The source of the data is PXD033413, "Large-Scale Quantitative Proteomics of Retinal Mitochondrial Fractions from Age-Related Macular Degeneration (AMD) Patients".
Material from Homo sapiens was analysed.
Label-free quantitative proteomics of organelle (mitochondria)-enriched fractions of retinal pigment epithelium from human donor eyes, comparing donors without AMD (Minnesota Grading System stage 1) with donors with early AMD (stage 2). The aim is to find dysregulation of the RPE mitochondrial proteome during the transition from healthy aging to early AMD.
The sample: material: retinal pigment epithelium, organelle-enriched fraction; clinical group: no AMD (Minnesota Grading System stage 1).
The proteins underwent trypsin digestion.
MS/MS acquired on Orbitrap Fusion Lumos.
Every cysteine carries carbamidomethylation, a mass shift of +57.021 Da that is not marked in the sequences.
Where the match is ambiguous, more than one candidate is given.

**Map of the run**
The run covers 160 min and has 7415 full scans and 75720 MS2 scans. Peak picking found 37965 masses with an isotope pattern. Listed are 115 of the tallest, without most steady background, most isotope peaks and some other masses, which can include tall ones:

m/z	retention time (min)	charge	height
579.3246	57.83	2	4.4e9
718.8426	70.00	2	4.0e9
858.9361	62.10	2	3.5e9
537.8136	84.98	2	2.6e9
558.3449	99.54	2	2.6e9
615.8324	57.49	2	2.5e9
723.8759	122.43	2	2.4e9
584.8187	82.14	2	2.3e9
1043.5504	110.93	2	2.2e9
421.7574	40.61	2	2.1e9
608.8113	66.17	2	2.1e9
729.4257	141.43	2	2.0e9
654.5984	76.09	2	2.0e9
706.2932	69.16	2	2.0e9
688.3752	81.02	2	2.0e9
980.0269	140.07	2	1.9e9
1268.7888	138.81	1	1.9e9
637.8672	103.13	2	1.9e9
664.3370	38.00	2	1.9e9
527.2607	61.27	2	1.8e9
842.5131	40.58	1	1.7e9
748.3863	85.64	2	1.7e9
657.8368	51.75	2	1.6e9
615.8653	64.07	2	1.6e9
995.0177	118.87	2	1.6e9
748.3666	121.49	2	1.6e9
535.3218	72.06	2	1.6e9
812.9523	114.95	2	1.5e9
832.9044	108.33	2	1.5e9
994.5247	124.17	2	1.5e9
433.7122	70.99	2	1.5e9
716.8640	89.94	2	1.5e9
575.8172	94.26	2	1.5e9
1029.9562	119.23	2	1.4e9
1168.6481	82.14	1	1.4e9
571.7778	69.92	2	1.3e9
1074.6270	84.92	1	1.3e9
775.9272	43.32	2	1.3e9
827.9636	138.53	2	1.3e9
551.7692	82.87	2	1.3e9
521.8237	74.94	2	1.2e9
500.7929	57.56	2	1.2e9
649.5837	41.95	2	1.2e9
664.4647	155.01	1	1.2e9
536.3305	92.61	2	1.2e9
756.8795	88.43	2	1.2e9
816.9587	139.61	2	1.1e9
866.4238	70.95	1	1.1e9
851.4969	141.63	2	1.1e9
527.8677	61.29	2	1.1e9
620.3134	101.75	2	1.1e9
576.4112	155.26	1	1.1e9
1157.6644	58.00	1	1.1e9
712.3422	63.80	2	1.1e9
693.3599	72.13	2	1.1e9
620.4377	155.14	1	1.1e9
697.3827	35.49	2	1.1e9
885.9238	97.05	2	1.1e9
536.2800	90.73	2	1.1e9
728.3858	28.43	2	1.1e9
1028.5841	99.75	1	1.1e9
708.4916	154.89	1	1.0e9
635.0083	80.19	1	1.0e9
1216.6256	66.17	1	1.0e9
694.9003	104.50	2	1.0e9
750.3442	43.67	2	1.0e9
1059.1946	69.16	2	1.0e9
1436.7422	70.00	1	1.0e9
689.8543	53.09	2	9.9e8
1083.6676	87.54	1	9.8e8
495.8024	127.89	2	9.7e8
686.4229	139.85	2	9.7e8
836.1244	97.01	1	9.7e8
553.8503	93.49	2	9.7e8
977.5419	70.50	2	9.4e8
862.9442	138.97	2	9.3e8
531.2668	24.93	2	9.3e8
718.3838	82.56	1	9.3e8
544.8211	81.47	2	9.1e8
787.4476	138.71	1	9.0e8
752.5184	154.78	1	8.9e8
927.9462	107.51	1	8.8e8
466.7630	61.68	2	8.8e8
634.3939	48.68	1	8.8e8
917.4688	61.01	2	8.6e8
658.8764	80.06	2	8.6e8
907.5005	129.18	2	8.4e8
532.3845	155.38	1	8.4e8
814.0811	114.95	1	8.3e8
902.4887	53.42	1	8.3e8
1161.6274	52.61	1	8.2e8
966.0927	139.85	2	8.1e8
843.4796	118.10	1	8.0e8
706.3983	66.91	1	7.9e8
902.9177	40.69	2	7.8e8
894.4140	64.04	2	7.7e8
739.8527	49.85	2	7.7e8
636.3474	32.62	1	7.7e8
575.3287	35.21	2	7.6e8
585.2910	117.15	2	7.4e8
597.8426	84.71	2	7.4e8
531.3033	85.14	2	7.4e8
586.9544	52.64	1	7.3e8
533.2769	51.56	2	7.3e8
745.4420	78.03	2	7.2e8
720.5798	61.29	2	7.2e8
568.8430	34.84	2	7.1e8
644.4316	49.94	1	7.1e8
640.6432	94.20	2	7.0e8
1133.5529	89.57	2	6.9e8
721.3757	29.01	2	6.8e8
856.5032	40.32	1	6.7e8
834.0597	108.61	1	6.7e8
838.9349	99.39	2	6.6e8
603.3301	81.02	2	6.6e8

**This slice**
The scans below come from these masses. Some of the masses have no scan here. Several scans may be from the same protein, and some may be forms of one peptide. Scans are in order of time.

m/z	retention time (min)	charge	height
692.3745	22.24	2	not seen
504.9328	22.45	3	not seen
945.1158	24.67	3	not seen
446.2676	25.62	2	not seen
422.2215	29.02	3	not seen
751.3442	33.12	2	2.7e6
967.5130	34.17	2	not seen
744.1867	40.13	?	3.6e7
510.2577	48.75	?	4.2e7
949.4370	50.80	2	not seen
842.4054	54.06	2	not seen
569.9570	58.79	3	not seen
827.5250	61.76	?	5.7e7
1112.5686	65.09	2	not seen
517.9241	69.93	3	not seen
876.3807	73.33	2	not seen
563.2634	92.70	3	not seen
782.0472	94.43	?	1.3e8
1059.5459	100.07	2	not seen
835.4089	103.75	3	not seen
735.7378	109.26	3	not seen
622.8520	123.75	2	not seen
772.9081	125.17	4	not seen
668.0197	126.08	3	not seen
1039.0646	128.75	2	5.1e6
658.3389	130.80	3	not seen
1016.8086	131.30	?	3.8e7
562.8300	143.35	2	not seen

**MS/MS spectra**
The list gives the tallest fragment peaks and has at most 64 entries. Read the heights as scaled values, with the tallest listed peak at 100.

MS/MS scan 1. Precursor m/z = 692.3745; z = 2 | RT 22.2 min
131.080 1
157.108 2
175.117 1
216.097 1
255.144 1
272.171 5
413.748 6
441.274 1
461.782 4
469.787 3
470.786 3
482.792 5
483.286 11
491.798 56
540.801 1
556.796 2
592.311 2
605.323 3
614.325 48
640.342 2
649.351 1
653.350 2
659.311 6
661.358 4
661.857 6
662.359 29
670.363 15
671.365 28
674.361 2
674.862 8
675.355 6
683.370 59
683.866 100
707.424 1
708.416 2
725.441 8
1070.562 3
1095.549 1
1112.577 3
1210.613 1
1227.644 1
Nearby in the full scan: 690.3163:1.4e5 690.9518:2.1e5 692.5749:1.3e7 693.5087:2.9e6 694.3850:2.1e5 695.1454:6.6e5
Ion assignments:
131.080  a2
157.108  y1-H2O
175.117  y1
216.097  b3
255.144  y2-NH3
272.171  y2
441.274  y7(2+)
482.792  y8-H2O(2+)
483.286  y8-NH3(2+)
491.798  y8(2+)
540.801  y9-NH3(2+)
556.796  b11(2+)
605.323  b12(2+)
640.342  y12-NH3(2+)
659.311  b7
683.370  prec-H2O(2+)
683.866  prec-NH3(2+)
707.424  y6-H2O
708.416  y6-NH3
725.441  y6
1095.549  b11-NH3
1112.577  b11
Leading candidate: SAGADTRPTVRPR
Probability: 0.99
Source protein: NADH dehydrogenase [ubiquinone] iron-sulfur protein 3, mitochondrial (NDUFS3, O75489)

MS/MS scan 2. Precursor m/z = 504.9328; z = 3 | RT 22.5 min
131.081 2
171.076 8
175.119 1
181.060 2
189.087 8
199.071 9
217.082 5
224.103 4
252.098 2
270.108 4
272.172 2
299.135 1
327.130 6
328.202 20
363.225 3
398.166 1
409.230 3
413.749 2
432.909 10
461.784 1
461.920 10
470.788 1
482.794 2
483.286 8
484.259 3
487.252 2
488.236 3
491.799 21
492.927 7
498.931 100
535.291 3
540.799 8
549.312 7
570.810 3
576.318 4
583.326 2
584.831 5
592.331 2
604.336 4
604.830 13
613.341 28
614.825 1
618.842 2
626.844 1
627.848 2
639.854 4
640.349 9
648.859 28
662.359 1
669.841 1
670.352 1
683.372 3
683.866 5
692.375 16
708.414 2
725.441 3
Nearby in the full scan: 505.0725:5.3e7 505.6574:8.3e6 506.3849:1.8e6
Against scan 1, the neutral mass is about 129.04 Da heavier. Recurring here: that scan's y1, y2, y6 and y8(2+). Moved by the same mass, divided by the ion's charge: scan 1's b12(2+) to 669.841 (b13(2+) here).
Ion assignments:
175.119  y1
189.087  a2
199.071  b2-H2O
217.082  b2
270.108  b3-H2O
272.172  y2
327.130  b4-H2O
363.225  y6(2+)
398.166  b5-H2O
409.230  y11(3+)
432.909  y12(3+)
461.920  y13(3+)
482.794  y8-H2O(2+)
483.286  y8-NH3(2+)
491.799  y8(2+)
498.931  prec-H2O(3+)
540.799  y9-NH3(2+)
549.312  y9(2+)
576.318  y10-NH3(2+)
584.831  y10(2+)
604.336  y11-H2O(2+)
604.830  y11-NH3(2+)
613.341  y11(2+)
639.854  y12-H2O(2+)
640.349  y12-NH3(2+)
648.859  y12(2+)
669.841  b13(2+)
683.372  y13-H2O(2+)
683.866  y13-NH3(2+)
692.375  y13(2+)
708.414  y6-NH3
725.441  y6
Leading candidate: ESAGADTRPTVRPR
Probability: 0.99
Source protein: NADH dehydrogenase [ubiquinone] iron-sulfur protein 3, mitochondrial (NDUFS3, O75489)

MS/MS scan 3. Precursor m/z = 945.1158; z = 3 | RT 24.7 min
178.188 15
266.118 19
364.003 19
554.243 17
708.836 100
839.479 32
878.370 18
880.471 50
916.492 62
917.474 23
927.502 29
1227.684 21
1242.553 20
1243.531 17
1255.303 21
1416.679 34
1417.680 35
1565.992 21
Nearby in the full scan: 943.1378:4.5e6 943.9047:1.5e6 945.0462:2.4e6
Ion assignments: none made
Leading candidate: unknown

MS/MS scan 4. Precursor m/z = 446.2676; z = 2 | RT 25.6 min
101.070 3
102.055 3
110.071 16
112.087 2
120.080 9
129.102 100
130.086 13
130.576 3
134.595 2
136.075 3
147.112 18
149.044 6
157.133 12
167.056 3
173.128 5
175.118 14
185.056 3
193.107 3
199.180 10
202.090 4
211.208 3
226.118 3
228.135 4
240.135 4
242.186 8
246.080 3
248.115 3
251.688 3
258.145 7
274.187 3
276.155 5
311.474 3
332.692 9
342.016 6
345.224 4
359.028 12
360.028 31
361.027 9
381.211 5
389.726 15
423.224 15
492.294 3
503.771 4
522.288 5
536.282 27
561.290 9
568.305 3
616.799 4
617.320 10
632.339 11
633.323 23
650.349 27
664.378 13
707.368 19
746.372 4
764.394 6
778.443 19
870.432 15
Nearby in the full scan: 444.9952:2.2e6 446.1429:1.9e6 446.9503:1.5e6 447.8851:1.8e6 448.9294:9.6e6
Ion assignments:
101.070  immonium Q
102.055  immonium E
120.080  immonium F
129.102  y1-H2O
130.086  y1-NH3
147.112  y1
242.186  b2
258.145  y2-H2O
276.155  y2
381.211  y6-NH3(2+)
389.726  y6(2+)
423.224  y3
522.288  y4
632.339  y5-H2O
633.323  y5-NH3
650.349  y5
778.443  y6
Leading candidate: IKQVFEK
Probability: 0.99
Source protein: Transmembrane and coiled-coil domains protein 2 (TMCC2, O75069) (or a close relative)

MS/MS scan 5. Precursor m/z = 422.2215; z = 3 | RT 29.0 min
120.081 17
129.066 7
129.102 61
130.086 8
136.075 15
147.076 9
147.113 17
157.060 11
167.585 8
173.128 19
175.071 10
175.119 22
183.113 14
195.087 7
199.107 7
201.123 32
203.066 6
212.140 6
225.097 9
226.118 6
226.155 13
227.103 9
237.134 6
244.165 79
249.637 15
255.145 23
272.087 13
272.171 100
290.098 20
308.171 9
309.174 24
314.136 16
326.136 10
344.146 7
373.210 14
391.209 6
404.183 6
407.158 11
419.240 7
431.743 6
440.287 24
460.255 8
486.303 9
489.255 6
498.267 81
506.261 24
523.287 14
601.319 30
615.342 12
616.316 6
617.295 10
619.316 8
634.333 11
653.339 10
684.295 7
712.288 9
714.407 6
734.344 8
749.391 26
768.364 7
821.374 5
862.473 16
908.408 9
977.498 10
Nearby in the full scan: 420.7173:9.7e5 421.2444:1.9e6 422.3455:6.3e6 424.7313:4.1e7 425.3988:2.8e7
Ion assignments:
129.102  y1-H2O
130.086  y1-NH3
147.113  y1
173.128  a2
183.113  b2-H2O
201.123  b2
226.155  y2-H2O
244.165  y2
272.087  internal SSD-H2O
290.098  internal SSD
309.174  y6-NH3(2+)
344.146  internal DLD
391.209  internal GHPV
404.183  b8-H2O(2+)
431.743  y8(2+)
440.287  y4
489.255  y9(2+)
749.391  y7
862.473  y8
977.498  y9
Leading candidate: ISSDLDGHPVPK
Probability: 0.99
Source protein: Transketolase (TKT, P29401)

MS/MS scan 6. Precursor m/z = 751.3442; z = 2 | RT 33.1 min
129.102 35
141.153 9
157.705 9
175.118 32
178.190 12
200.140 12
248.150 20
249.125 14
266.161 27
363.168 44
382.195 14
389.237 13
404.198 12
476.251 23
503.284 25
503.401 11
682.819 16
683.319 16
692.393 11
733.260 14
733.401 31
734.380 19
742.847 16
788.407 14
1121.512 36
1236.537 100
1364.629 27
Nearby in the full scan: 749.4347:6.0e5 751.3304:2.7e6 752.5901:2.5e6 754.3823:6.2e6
Ion assignments:
175.118  y1
248.150  b2-H2O
266.161  b2
682.819  y11(2+)
683.319  y11(2+) 13C
788.407  y6
1121.512  y9
1236.537  y10
1364.629  y11
Leading candidate: HKDSMDELFSHR
Probability: 0.90
Source protein: Microtubule-actin cross-linking factor 1, isoforms 1/2/3/4/5 (MACF1, Q9UPN3)

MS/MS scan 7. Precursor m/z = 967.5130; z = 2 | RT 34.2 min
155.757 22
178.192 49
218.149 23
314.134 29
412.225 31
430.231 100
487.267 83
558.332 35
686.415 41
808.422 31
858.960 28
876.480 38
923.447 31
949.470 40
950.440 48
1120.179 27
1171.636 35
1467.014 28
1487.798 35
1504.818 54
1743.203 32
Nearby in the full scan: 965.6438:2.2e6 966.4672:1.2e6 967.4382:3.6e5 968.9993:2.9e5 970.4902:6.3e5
Ion assignments:
218.149  y2
314.134  internal PES
412.225  y4-H2O
430.231  y4
558.332  y5
686.415  y6
858.960  b16(2+)
876.480  b8
1171.636  y11
1487.798  b14-NH3
1504.818  b14
Leading candidate: [Gln->pyro-Glu]-QPPESLKLEAGDKKPDAK
Probability: 0.90
Source protein: NADH dehydrogenase [ubiquinone] iron-sulfur protein 3, mitochondrial (NDUFS3, O75489)

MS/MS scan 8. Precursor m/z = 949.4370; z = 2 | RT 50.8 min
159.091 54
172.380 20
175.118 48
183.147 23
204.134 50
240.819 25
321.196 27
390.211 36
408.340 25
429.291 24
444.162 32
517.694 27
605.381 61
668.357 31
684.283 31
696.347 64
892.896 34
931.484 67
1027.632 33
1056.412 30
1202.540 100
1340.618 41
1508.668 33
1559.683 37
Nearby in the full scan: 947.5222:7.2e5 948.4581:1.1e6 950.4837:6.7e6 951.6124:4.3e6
Ion assignments:
159.091  immonium W
183.147  a2
204.134  y2
321.196  b3-H2O
390.211  y3
668.357  a6
684.283  internal PNDVEE
696.347  b6
892.896  y15(2+)
1202.540  y10
1508.668  b13
1559.683  y13
Leading candidate: LPQGYHPNDVEEEWGK
Probability: 0.90
Source protein: Microtubule-actin cross-linking factor 1, isoforms 1/2/3/4/5 (MACF1, Q9UPN3)

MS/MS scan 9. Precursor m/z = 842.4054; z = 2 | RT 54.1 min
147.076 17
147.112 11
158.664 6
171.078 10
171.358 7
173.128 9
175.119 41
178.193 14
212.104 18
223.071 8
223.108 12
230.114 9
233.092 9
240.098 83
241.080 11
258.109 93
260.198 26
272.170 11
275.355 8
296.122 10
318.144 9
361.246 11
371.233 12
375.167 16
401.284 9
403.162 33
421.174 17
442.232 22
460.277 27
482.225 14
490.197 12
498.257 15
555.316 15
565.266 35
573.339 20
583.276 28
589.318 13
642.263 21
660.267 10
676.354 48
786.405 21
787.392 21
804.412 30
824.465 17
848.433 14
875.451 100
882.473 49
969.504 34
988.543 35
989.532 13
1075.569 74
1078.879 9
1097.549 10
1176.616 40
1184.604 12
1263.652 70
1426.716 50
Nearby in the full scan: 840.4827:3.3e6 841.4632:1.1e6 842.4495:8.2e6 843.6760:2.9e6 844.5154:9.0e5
Ion assignments:
147.112  y1
230.114  a2
240.098  b2-H2O
241.080  b2-NH3
258.109  b2
260.198  y2
371.233  y3-H2O
403.162  b3-H2O
421.174  b3
460.277  y4
490.197  b4-H2O
589.318  y5
676.354  y6
786.405  y7-H2O
787.392  y7-NH3
804.412  y7
875.451  y8
988.543  y9
1075.569  y10
1176.616  y11
1263.652  y12
1426.716  y13
Leading candidate: EQYSTSLAQSEAELK
Probability: 0.99
Source protein: Microtubule-actin cross-linking factor 1, isoforms 1/2/3/4/5 (MACF1, Q9UPN3)

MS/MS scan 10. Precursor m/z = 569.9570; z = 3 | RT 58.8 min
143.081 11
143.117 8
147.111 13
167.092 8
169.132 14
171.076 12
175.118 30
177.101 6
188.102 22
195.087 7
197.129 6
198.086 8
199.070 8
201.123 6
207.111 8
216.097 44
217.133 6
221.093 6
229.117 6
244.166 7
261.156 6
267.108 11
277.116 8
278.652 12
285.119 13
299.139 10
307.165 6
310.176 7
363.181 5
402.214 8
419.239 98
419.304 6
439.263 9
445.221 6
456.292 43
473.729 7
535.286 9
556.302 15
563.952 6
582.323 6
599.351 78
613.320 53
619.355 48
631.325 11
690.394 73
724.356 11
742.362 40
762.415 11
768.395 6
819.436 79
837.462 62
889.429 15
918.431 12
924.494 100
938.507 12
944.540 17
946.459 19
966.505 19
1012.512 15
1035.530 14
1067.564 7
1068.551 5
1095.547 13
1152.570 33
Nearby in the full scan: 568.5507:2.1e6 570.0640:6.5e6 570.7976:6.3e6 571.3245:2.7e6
Ion assignments:
167.092  internal GH-CO
175.118  y1
195.087  internal GH
221.093  internal YG
277.116  internal FE
278.652  y4(2+)
307.165  y5(2+)
402.214  y3-NH3
419.239  y3
445.221  y7(2+)
473.729  y8(2+)
556.302  y4
563.952  prec-H2O(3+)
582.323  b5-NH3
599.351  b5
613.320  y5
724.356  y6-H2O
742.362  y6
762.415  b6
819.436  b7
889.429  y7
938.507  a8
946.459  y8
966.505  b8
1095.547  b9
1152.570  b10
Leading candidate: RILTDYGFEGHPFR
Probability: 0.99
Source protein: NADH dehydrogenase [ubiquinone] iron-sulfur protein 3, mitochondrial (NDUFS3, O75489)

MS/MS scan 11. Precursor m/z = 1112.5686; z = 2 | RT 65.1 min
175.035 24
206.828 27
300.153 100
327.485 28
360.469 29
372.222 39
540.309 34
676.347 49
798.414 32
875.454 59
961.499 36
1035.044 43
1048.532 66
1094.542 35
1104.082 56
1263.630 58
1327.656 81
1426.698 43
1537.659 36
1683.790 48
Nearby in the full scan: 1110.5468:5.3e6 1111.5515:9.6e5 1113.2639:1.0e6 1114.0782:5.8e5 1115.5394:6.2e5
Against scan 9, this peptide measures about 540.33 Da heavier. The peaks in common include that scan's y6, y8, y12 and y13. Moved by the same mass: that scan's b3 to 961.499 (b8 here).
Ion assignments:
300.153  b3
676.347  y6
875.454  y8
961.499  b8
1048.532  b9
1263.630  y12
1426.698  y13
1683.790  y15
Leading candidate: LGELKEQYSTSLAQSEAELK
Probability: 0.90
Source protein: Microtubule-actin cross-linking factor 1, isoforms 1/2/3/4/5 (MACF1, Q9UPN3)

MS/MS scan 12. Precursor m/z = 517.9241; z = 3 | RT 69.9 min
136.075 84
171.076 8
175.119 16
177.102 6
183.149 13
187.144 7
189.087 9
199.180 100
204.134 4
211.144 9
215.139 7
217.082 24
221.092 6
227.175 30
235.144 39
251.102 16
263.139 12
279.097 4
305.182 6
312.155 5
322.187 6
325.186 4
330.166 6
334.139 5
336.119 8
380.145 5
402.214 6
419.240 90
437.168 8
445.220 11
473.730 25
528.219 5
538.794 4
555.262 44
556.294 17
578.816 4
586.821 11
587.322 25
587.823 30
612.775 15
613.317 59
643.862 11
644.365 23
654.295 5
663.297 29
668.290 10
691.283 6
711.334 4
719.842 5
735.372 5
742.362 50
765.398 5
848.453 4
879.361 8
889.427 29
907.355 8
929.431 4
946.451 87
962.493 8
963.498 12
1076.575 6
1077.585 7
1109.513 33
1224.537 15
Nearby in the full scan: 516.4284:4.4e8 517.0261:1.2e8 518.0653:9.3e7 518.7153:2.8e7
Against scan 10, this peptide measures about 156.10 Da lighter. The peaks in common include scan 10's y3, y4, y5, y6, y7, y7(2+), y8 and y8(2+).
Ion assignments:
136.075  immonium Y
175.119  y1
187.144  internal LT-CO
189.087  internal TD-CO
199.180  a2
215.139  internal LT
217.082  internal TD
221.092  internal YG
227.175  b2
251.102  internal DY-CO
279.097  internal DY
312.155  internal LTD-H2O
322.187  y2
330.166  internal LTD
334.139  internal GFE
336.119  internal DYG
380.145  internal TDY
402.214  y3-NH3
419.240  y3
437.168  internal TDYG
445.220  y7(2+)
473.730  y8(2+)
555.262  y9(2+)
556.294  y4
612.775  y10(2+)
613.317  y5
654.295  y11-H2O(2+)
663.297  y11(2+)
711.334  y12-NH3(2+)
719.842  y12(2+)
742.362  y6
889.427  y7
929.431  y8-NH3
946.451  y8
1109.513  y9
1224.537  y10
Leading candidate: ILTDYGFEGHPFR
Probability: 0.99
Source protein: NADH dehydrogenase [ubiquinone] iron-sulfur protein 3, mitochondrial (NDUFS3, O75489)

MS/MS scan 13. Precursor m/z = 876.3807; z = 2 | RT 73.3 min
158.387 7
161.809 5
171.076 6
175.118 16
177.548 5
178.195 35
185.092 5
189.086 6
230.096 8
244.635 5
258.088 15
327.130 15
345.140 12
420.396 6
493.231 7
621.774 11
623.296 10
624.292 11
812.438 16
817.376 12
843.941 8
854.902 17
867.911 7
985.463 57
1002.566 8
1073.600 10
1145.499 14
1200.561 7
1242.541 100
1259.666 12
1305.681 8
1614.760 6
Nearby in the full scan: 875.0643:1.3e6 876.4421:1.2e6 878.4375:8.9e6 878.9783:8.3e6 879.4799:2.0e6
Ion assignments:
171.076  b2-H2O
175.118  y1
189.086  b2
230.096  internal PC-CO
258.088  internal PC
345.140  b4-H2O
493.231  y9(2+)
621.774  y11(2+)
623.296  y5
817.376  y7
985.463  y9
1145.499  y10
1242.541  y11
Leading candidate: STSSFPCPAGHFN[Ammonia-loss]GFR
Probability: 0.35
Source protein: Galectin-3-binding protein (LGALS3BP, Q08380), if the peptide is right

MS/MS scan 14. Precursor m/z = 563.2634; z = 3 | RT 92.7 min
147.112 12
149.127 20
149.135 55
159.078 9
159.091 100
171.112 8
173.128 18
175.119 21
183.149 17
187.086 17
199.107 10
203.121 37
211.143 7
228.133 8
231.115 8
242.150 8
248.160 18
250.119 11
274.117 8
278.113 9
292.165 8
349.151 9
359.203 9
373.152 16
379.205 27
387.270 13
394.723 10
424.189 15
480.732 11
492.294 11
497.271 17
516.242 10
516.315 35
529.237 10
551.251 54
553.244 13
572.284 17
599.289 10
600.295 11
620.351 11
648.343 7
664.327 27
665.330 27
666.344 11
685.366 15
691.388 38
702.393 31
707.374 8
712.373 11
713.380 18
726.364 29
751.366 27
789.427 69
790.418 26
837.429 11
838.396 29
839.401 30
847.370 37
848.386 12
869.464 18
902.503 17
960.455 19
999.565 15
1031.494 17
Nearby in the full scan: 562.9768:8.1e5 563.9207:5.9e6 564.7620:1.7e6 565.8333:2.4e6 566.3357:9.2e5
Ion assignments:
147.112  y1
159.091  immonium W
231.115  b3-NH3(2+)
248.160  y2
292.165  b2
373.152  internal WDA
379.205  y3
551.251  y5
664.327  y6
751.366  y7
838.396  y8
839.401  y8 13C
Leading candidate: YKWDAWSSLGDMTK
Probability: 0.99
Source protein: Acyl-CoA-binding domain-containing protein 5 (ACBD5, Q5T8D3)

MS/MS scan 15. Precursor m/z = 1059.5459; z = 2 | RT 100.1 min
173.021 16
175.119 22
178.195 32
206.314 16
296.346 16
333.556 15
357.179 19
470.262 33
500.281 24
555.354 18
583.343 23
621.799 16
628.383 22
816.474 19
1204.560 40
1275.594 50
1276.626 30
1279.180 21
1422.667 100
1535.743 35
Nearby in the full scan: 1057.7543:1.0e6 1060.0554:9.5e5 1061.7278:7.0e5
Ion assignments:
175.119  y1
357.179  internal LGAD
470.262  b5
500.281  y4
583.343  b6
628.383  y5
1204.560  y10
1275.594  y11
1422.667  y12
1535.743  y13
Leading candidate: ILGADLIFACGETEKPEVR
Probability: 0.90
Source protein: Microtubule-actin cross-linking factor 1, isoforms 1/2/3/4/5 (MACF1, Q9UPN3)

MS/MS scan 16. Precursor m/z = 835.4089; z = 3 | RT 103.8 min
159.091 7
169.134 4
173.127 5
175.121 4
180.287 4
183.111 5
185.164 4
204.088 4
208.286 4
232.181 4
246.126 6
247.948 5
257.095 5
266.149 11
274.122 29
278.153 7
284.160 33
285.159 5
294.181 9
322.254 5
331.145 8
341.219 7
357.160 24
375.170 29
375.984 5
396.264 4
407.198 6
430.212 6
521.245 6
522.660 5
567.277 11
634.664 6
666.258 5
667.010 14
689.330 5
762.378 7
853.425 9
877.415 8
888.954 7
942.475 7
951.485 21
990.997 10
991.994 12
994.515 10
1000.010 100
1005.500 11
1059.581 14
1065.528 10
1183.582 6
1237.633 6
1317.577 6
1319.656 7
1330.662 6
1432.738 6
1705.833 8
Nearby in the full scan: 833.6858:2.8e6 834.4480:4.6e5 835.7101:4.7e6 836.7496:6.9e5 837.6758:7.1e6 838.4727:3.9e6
Ion assignments:
246.126  a2
274.122  b2
278.153  y2
294.181  internal PPV
357.160  b3-H2O
375.170  b3
407.198  y3
521.245  y4
567.277  internal PPVGTD
762.378  y6
853.425  y15(2+)
877.415  y7
942.475  y17-H2O(2+)
951.485  y17(2+)
990.997  y18-H2O(2+)
1000.010  y18(2+)
1005.500  y8
1065.528  y19(2+)
1319.656  y11
1432.738  y12
1705.833  y15
Leading candidate: LCTMPPVGTDLNTVKDQLNEMK
Probability: 0.99
Source protein: Microtubule-actin cross-linking factor 1, isoforms 1/2/3/4/5 (MACF1, Q9UPN3)

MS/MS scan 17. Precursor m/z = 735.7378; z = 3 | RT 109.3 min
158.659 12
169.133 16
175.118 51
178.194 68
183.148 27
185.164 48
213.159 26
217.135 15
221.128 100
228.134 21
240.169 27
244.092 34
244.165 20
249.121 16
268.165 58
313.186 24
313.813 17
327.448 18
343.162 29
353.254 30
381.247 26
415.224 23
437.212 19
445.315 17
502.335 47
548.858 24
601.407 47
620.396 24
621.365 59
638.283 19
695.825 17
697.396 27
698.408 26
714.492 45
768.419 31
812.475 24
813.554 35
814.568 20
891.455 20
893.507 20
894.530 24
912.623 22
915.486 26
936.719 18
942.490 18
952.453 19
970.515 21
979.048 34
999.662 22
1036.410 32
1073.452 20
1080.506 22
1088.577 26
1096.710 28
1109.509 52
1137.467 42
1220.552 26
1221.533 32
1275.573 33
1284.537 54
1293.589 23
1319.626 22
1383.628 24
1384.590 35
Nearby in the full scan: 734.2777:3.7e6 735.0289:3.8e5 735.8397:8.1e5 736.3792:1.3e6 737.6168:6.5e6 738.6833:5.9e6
Ion assignments:
221.128  a2
228.134  internal GLG
249.121  b2
445.315  y4
502.335  y5
548.858  y11(2+)
601.407  y6
638.283  b11-H2O(2+)
714.492  y7
812.475  y15(2+)
813.554  y8
912.623  y9
979.048  y18(2+)
999.662  y10
1096.710  y11
1109.509  b9
1275.573  b11-H2O
1293.589  b11
Leading candidate: TFYGLHQDFPSVVLVGLGKK
Probability: 0.99
Source protein: Cytosol aminopeptidase (LAP3, P28838)
Apparently also in the isolation window: GPLLVQDVVFTDEM[Oxidation]AHFDR, 3+, precursor 735.69. Ions: y1 175.118, b3 268.165, b4 381.247, y3 437.212, y8 1036.410, y9 1137.467, y10 1284.537

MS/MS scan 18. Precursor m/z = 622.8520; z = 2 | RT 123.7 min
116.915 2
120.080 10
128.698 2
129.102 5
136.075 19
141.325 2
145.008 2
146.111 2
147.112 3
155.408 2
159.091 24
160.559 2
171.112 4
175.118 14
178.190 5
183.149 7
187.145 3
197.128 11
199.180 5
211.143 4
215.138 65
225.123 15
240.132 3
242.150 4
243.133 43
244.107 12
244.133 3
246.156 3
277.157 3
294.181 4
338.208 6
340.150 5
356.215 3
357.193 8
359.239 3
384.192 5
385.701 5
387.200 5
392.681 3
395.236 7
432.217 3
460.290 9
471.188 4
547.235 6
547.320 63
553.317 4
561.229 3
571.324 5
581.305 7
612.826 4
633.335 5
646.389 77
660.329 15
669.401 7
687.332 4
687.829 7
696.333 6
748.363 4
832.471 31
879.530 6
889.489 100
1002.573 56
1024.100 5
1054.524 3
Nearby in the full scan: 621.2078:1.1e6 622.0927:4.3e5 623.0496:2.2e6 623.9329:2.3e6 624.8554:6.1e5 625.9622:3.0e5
Ion assignments:
159.091  immonium W
171.112  internal LG
175.118  y1
215.138  a2
225.123  b2-H2O
243.133  b2
244.107  internal GW
246.156  y2
338.208  b3-H2O
356.215  b3
357.193  internal LGW
359.239  y3
395.236  b4-H2O
460.290  y4
547.320  y5
581.305  b5-H2O
646.389  y6
832.471  y7
889.489  y8
1002.573  y9
Leading candidate: ELLGWVSTLAR
Probability: 0.99
Source protein: Microtubule-actin cross-linking factor 1, isoforms 1/2/3/4/5 (MACF1, Q9UPN3)

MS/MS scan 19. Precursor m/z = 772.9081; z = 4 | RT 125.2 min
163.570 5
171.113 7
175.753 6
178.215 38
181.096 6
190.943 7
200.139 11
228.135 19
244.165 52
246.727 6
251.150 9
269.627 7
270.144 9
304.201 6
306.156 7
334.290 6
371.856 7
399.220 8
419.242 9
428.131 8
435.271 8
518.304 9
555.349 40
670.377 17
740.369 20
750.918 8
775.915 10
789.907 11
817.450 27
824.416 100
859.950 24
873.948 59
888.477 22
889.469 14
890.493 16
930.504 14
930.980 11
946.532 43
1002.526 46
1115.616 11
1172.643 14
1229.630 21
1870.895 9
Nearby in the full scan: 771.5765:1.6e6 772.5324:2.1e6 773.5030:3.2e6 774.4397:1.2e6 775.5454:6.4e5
Ion assignments:
171.113  internal LG
200.139  internal IN-CO
228.135  internal IN
244.165  y2
251.150  internal HL
306.156  b3
419.242  b4
518.304  b5
555.349  y5
670.377  y6
817.450  y7
824.416  b18(2+)
873.948  b19(2+)
888.477  y8
930.504  b20(2+)
1002.526  y9
1115.616  y10
1229.630  y11
Leading candidate: APHLVGPHLGLETGN[Ammonia-loss]GGGVINLNAFDPTLPK
Probability: 0.30
Source protein: Oxaloacetate tautomerase FAHD2A, mitochondrial (FAHD2A, Q96GK7) (or a close relative), if the peptide is right

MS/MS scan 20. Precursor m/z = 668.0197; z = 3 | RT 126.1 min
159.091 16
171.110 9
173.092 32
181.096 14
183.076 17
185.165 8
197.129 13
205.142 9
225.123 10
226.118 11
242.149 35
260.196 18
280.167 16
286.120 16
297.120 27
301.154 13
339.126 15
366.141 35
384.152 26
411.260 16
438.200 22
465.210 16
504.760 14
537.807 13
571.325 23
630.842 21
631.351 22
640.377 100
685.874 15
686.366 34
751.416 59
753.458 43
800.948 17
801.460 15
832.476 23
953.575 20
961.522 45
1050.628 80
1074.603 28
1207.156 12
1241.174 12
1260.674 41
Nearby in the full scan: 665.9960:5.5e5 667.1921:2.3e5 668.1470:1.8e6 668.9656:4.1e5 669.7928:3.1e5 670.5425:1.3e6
Ion assignments:
159.091  immonium W
173.092  a2
183.076  b2-H2O
242.149  internal LQ
260.196  y2
297.120  b3-H2O
384.152  b4-H2O
537.807  y9(2+)
630.842  y10(2+)
685.874  y11-H2O(2+)
686.366  y11-NH3(2+)
751.416  y12(2+)
800.948  y13(2+)
832.476  y7
961.522  y8
1074.603  y9
1260.674  y10
Leading candidate: EANSVLQWLESKEEVLK
Probability: 0.90
Source protein: Microtubule-actin cross-linking factor 1, isoforms 1/2/3/4/5 (MACF1, Q9UPN3)

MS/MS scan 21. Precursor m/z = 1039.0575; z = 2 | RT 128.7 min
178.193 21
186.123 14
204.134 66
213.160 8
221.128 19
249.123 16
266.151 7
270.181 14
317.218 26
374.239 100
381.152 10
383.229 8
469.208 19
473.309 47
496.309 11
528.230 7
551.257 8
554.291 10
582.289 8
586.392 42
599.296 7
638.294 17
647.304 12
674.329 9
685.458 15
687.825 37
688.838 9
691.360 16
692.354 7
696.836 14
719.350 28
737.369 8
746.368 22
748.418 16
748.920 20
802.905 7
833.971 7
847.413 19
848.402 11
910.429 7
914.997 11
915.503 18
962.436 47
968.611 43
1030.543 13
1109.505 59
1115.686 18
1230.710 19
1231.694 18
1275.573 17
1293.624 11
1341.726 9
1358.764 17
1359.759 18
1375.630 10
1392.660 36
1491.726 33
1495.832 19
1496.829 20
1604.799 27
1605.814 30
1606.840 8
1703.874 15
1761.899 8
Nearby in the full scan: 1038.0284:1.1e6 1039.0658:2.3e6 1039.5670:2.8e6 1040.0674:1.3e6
Against scan 17, the neutral mass is about 128.09 Da lighter. The peaks in common include that scan's b2 and b9. Shifted by that mass: scan 17's y4 to 317.218 (y3 here), y5 to 374.239 (y4 here), y6 to 473.309 (y5 here), y7 to 586.392 (y6 here), y8 to 685.458 (y7 here).
Ion assignments:
186.123  y2-H2O
204.134  y2
213.160  internal VL
221.128  a2
249.123  b2
270.181  internal LVG
317.218  y3
374.239  y4
381.152  internal HQD
383.229  internal PSVV
469.208  b4
473.309  y5
496.309  internal PSVVL
582.289  b5
586.392  y6
638.294  b11-H2O(2+)
647.304  b11(2+)
685.458  y7
687.825  b12-H2O(2+)
691.360  a6
696.836  b12(2+)
719.350  b6
737.369  b13-H2O(2+)
746.368  b13(2+)
748.418  y14(2+)
748.920  y14(2+) 13C
802.905  b14(2+)
847.413  b7
914.997  y17(2+)
915.503  y17(2+) 13C
962.436  b8
968.611  y10
1030.543  prec-NH3(2+)
1109.505  b9
1115.686  y11
1230.710  y12
1275.573  b11-H2O
1341.726  y13-NH3
1358.764  y13
1359.759  y13 13C
1375.630  b12-NH3
1392.660  b12
1491.726  b13
1495.832  y14
1496.829  y14 13C
1604.799  b14
1605.814  b14 13C
1703.874  b15
Leading candidate: TFYGLHQDFPSVVLVGLGK
Probability: 0.99
Source protein: Cytosol aminopeptidase (LAP3, P28838)

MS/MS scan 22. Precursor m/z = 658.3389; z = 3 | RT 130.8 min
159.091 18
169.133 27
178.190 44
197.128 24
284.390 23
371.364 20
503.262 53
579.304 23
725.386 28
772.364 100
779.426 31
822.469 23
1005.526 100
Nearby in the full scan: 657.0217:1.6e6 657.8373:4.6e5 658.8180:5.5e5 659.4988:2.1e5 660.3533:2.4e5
Ion assignments:
169.133  internal PV-CO
197.128  internal PV
503.262  y9(2+)
772.364  b6
779.426  y7
1005.526  y9
Leading candidate: KYGEFFPVPESILTSMK
Probability: 0.60
Source protein: Tryptophan--tRNA ligase, mitochondrial (WARS2, Q9UGM6), if the peptide is right

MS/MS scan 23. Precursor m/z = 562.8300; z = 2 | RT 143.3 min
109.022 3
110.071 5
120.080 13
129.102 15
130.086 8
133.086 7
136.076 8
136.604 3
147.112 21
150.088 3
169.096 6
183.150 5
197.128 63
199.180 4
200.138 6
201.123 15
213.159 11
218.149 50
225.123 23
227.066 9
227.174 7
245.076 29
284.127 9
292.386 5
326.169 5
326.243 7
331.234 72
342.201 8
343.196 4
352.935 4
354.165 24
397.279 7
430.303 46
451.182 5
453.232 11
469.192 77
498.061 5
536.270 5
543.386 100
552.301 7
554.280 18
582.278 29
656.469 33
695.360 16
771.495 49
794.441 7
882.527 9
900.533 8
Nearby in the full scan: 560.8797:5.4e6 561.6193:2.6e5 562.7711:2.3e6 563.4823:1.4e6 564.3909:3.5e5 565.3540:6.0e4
Ion assignments:
129.102  y1-H2O
130.086  y1-NH3
147.112  y1
197.128  a2
199.180  internal IL-CO
200.138  y2-H2O
201.123  y2-NH3
213.159  internal LV
218.149  y2
225.123  b2
227.066  internal ED-H2O
227.174  internal IL
245.076  internal ED
326.169  a3
326.243  internal ILV
331.234  y3
342.201  internal DIL
354.165  b3
397.279  internal LVLA
430.303  y4
451.182  b4-H2O
469.192  b4
543.386  y5
554.280  a5
582.278  b5
656.469  y6
695.360  b6
771.495  y7
882.527  y8-H2O
900.533  y8
Leading candidate: [Gln->pyro-Glu]-QLEDILVLAK
Probability: 0.99
Source protein: Microtubule-actin cross-linking factor 1, isoforms 1/2/3/4/5 (MACF1, Q9UPN3)

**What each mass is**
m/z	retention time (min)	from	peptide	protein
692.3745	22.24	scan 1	SAGADTRPTVRPR	NDUFS3
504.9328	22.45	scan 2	ESAGADTRPTVRPR	NDUFS3
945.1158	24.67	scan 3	unknown	-
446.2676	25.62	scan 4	IKQVFEK	TMCC2 (or a close relative)
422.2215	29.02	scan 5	ISSDLDGHPVPK	TKT
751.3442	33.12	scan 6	HKDSMDELFSHR	MACF1
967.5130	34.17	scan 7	[Gln->pyro-Glu]-QPPESLKLEAGDKKPDAK	NDUFS3
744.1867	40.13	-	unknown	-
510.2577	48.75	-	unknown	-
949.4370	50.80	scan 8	LPQGYHPNDVEEEWGK	MACF1
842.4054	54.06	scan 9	EQYSTSLAQSEAELK	MACF1
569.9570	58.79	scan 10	RILTDYGFEGHPFR	NDUFS3
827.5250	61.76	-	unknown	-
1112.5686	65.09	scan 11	LGELKEQYSTSLAQSEAELK	MACF1
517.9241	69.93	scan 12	ILTDYGFEGHPFR	NDUFS3
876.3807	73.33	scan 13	STSSFPCPAGHFN[Ammonia-loss]GFR (only a guess)	LGALS3BP, if the peptide is right
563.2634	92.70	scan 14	YKWDAWSSLGDMTK	ACBD5
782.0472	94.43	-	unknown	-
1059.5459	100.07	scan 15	ILGADLIFACGETEKPEVR	MACF1
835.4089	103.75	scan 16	LCTMPPVGTDLNTVKDQLNEMK	MACF1
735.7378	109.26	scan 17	TFYGLHQDFPSVVLVGLGKK	LAP3
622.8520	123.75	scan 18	ELLGWVSTLAR	MACF1
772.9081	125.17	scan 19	APHLVGPHLGLETGN[Ammonia-loss]GGGVINLNAFDPTLPK (only a guess)	FAHD2A (or a close relative), if the peptide is right
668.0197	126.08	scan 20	EANSVLQWLESKEEVLK	MACF1
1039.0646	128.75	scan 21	TFYGLHQDFPSVVLVGLGK	LAP3
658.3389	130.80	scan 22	KYGEFFPVPESILTSMK (uncertain)	WARS2, if the peptide is right
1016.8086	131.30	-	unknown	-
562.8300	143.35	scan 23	[Gln->pyro-Glu]-QLEDILVLAK	MACF1

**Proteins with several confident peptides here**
- Scans 1, 2, 7, 10 and 12: 5 peptides of NADH dehydrogenase [ubiquinone] iron-sulfur protein 3, mitochondrial (NDUFS3, O75489). These scans cover residues 37-50, 186-199 and 247-264 of its 264 residues.
- Scans 6, 8, 9, 11, 15, 16, 18, 20 and 23: 9 peptides of Microtubule-actin cross-linking factor 1, isoforms 1/2/3/4/5 (MACF1, Q9UPN3). These scans cover residues 392-407, 1433-1443, 3856-3875, 4473-4489, 5447-5456, 5724-5735, 6066-6084 and 6136-6157 of its 7388 residues.
- Scans 17 and 21: 2 peptides of Cytosol aminopeptidase (LAP3, P28838). These scans cover residues 85-104 of its 519 residues.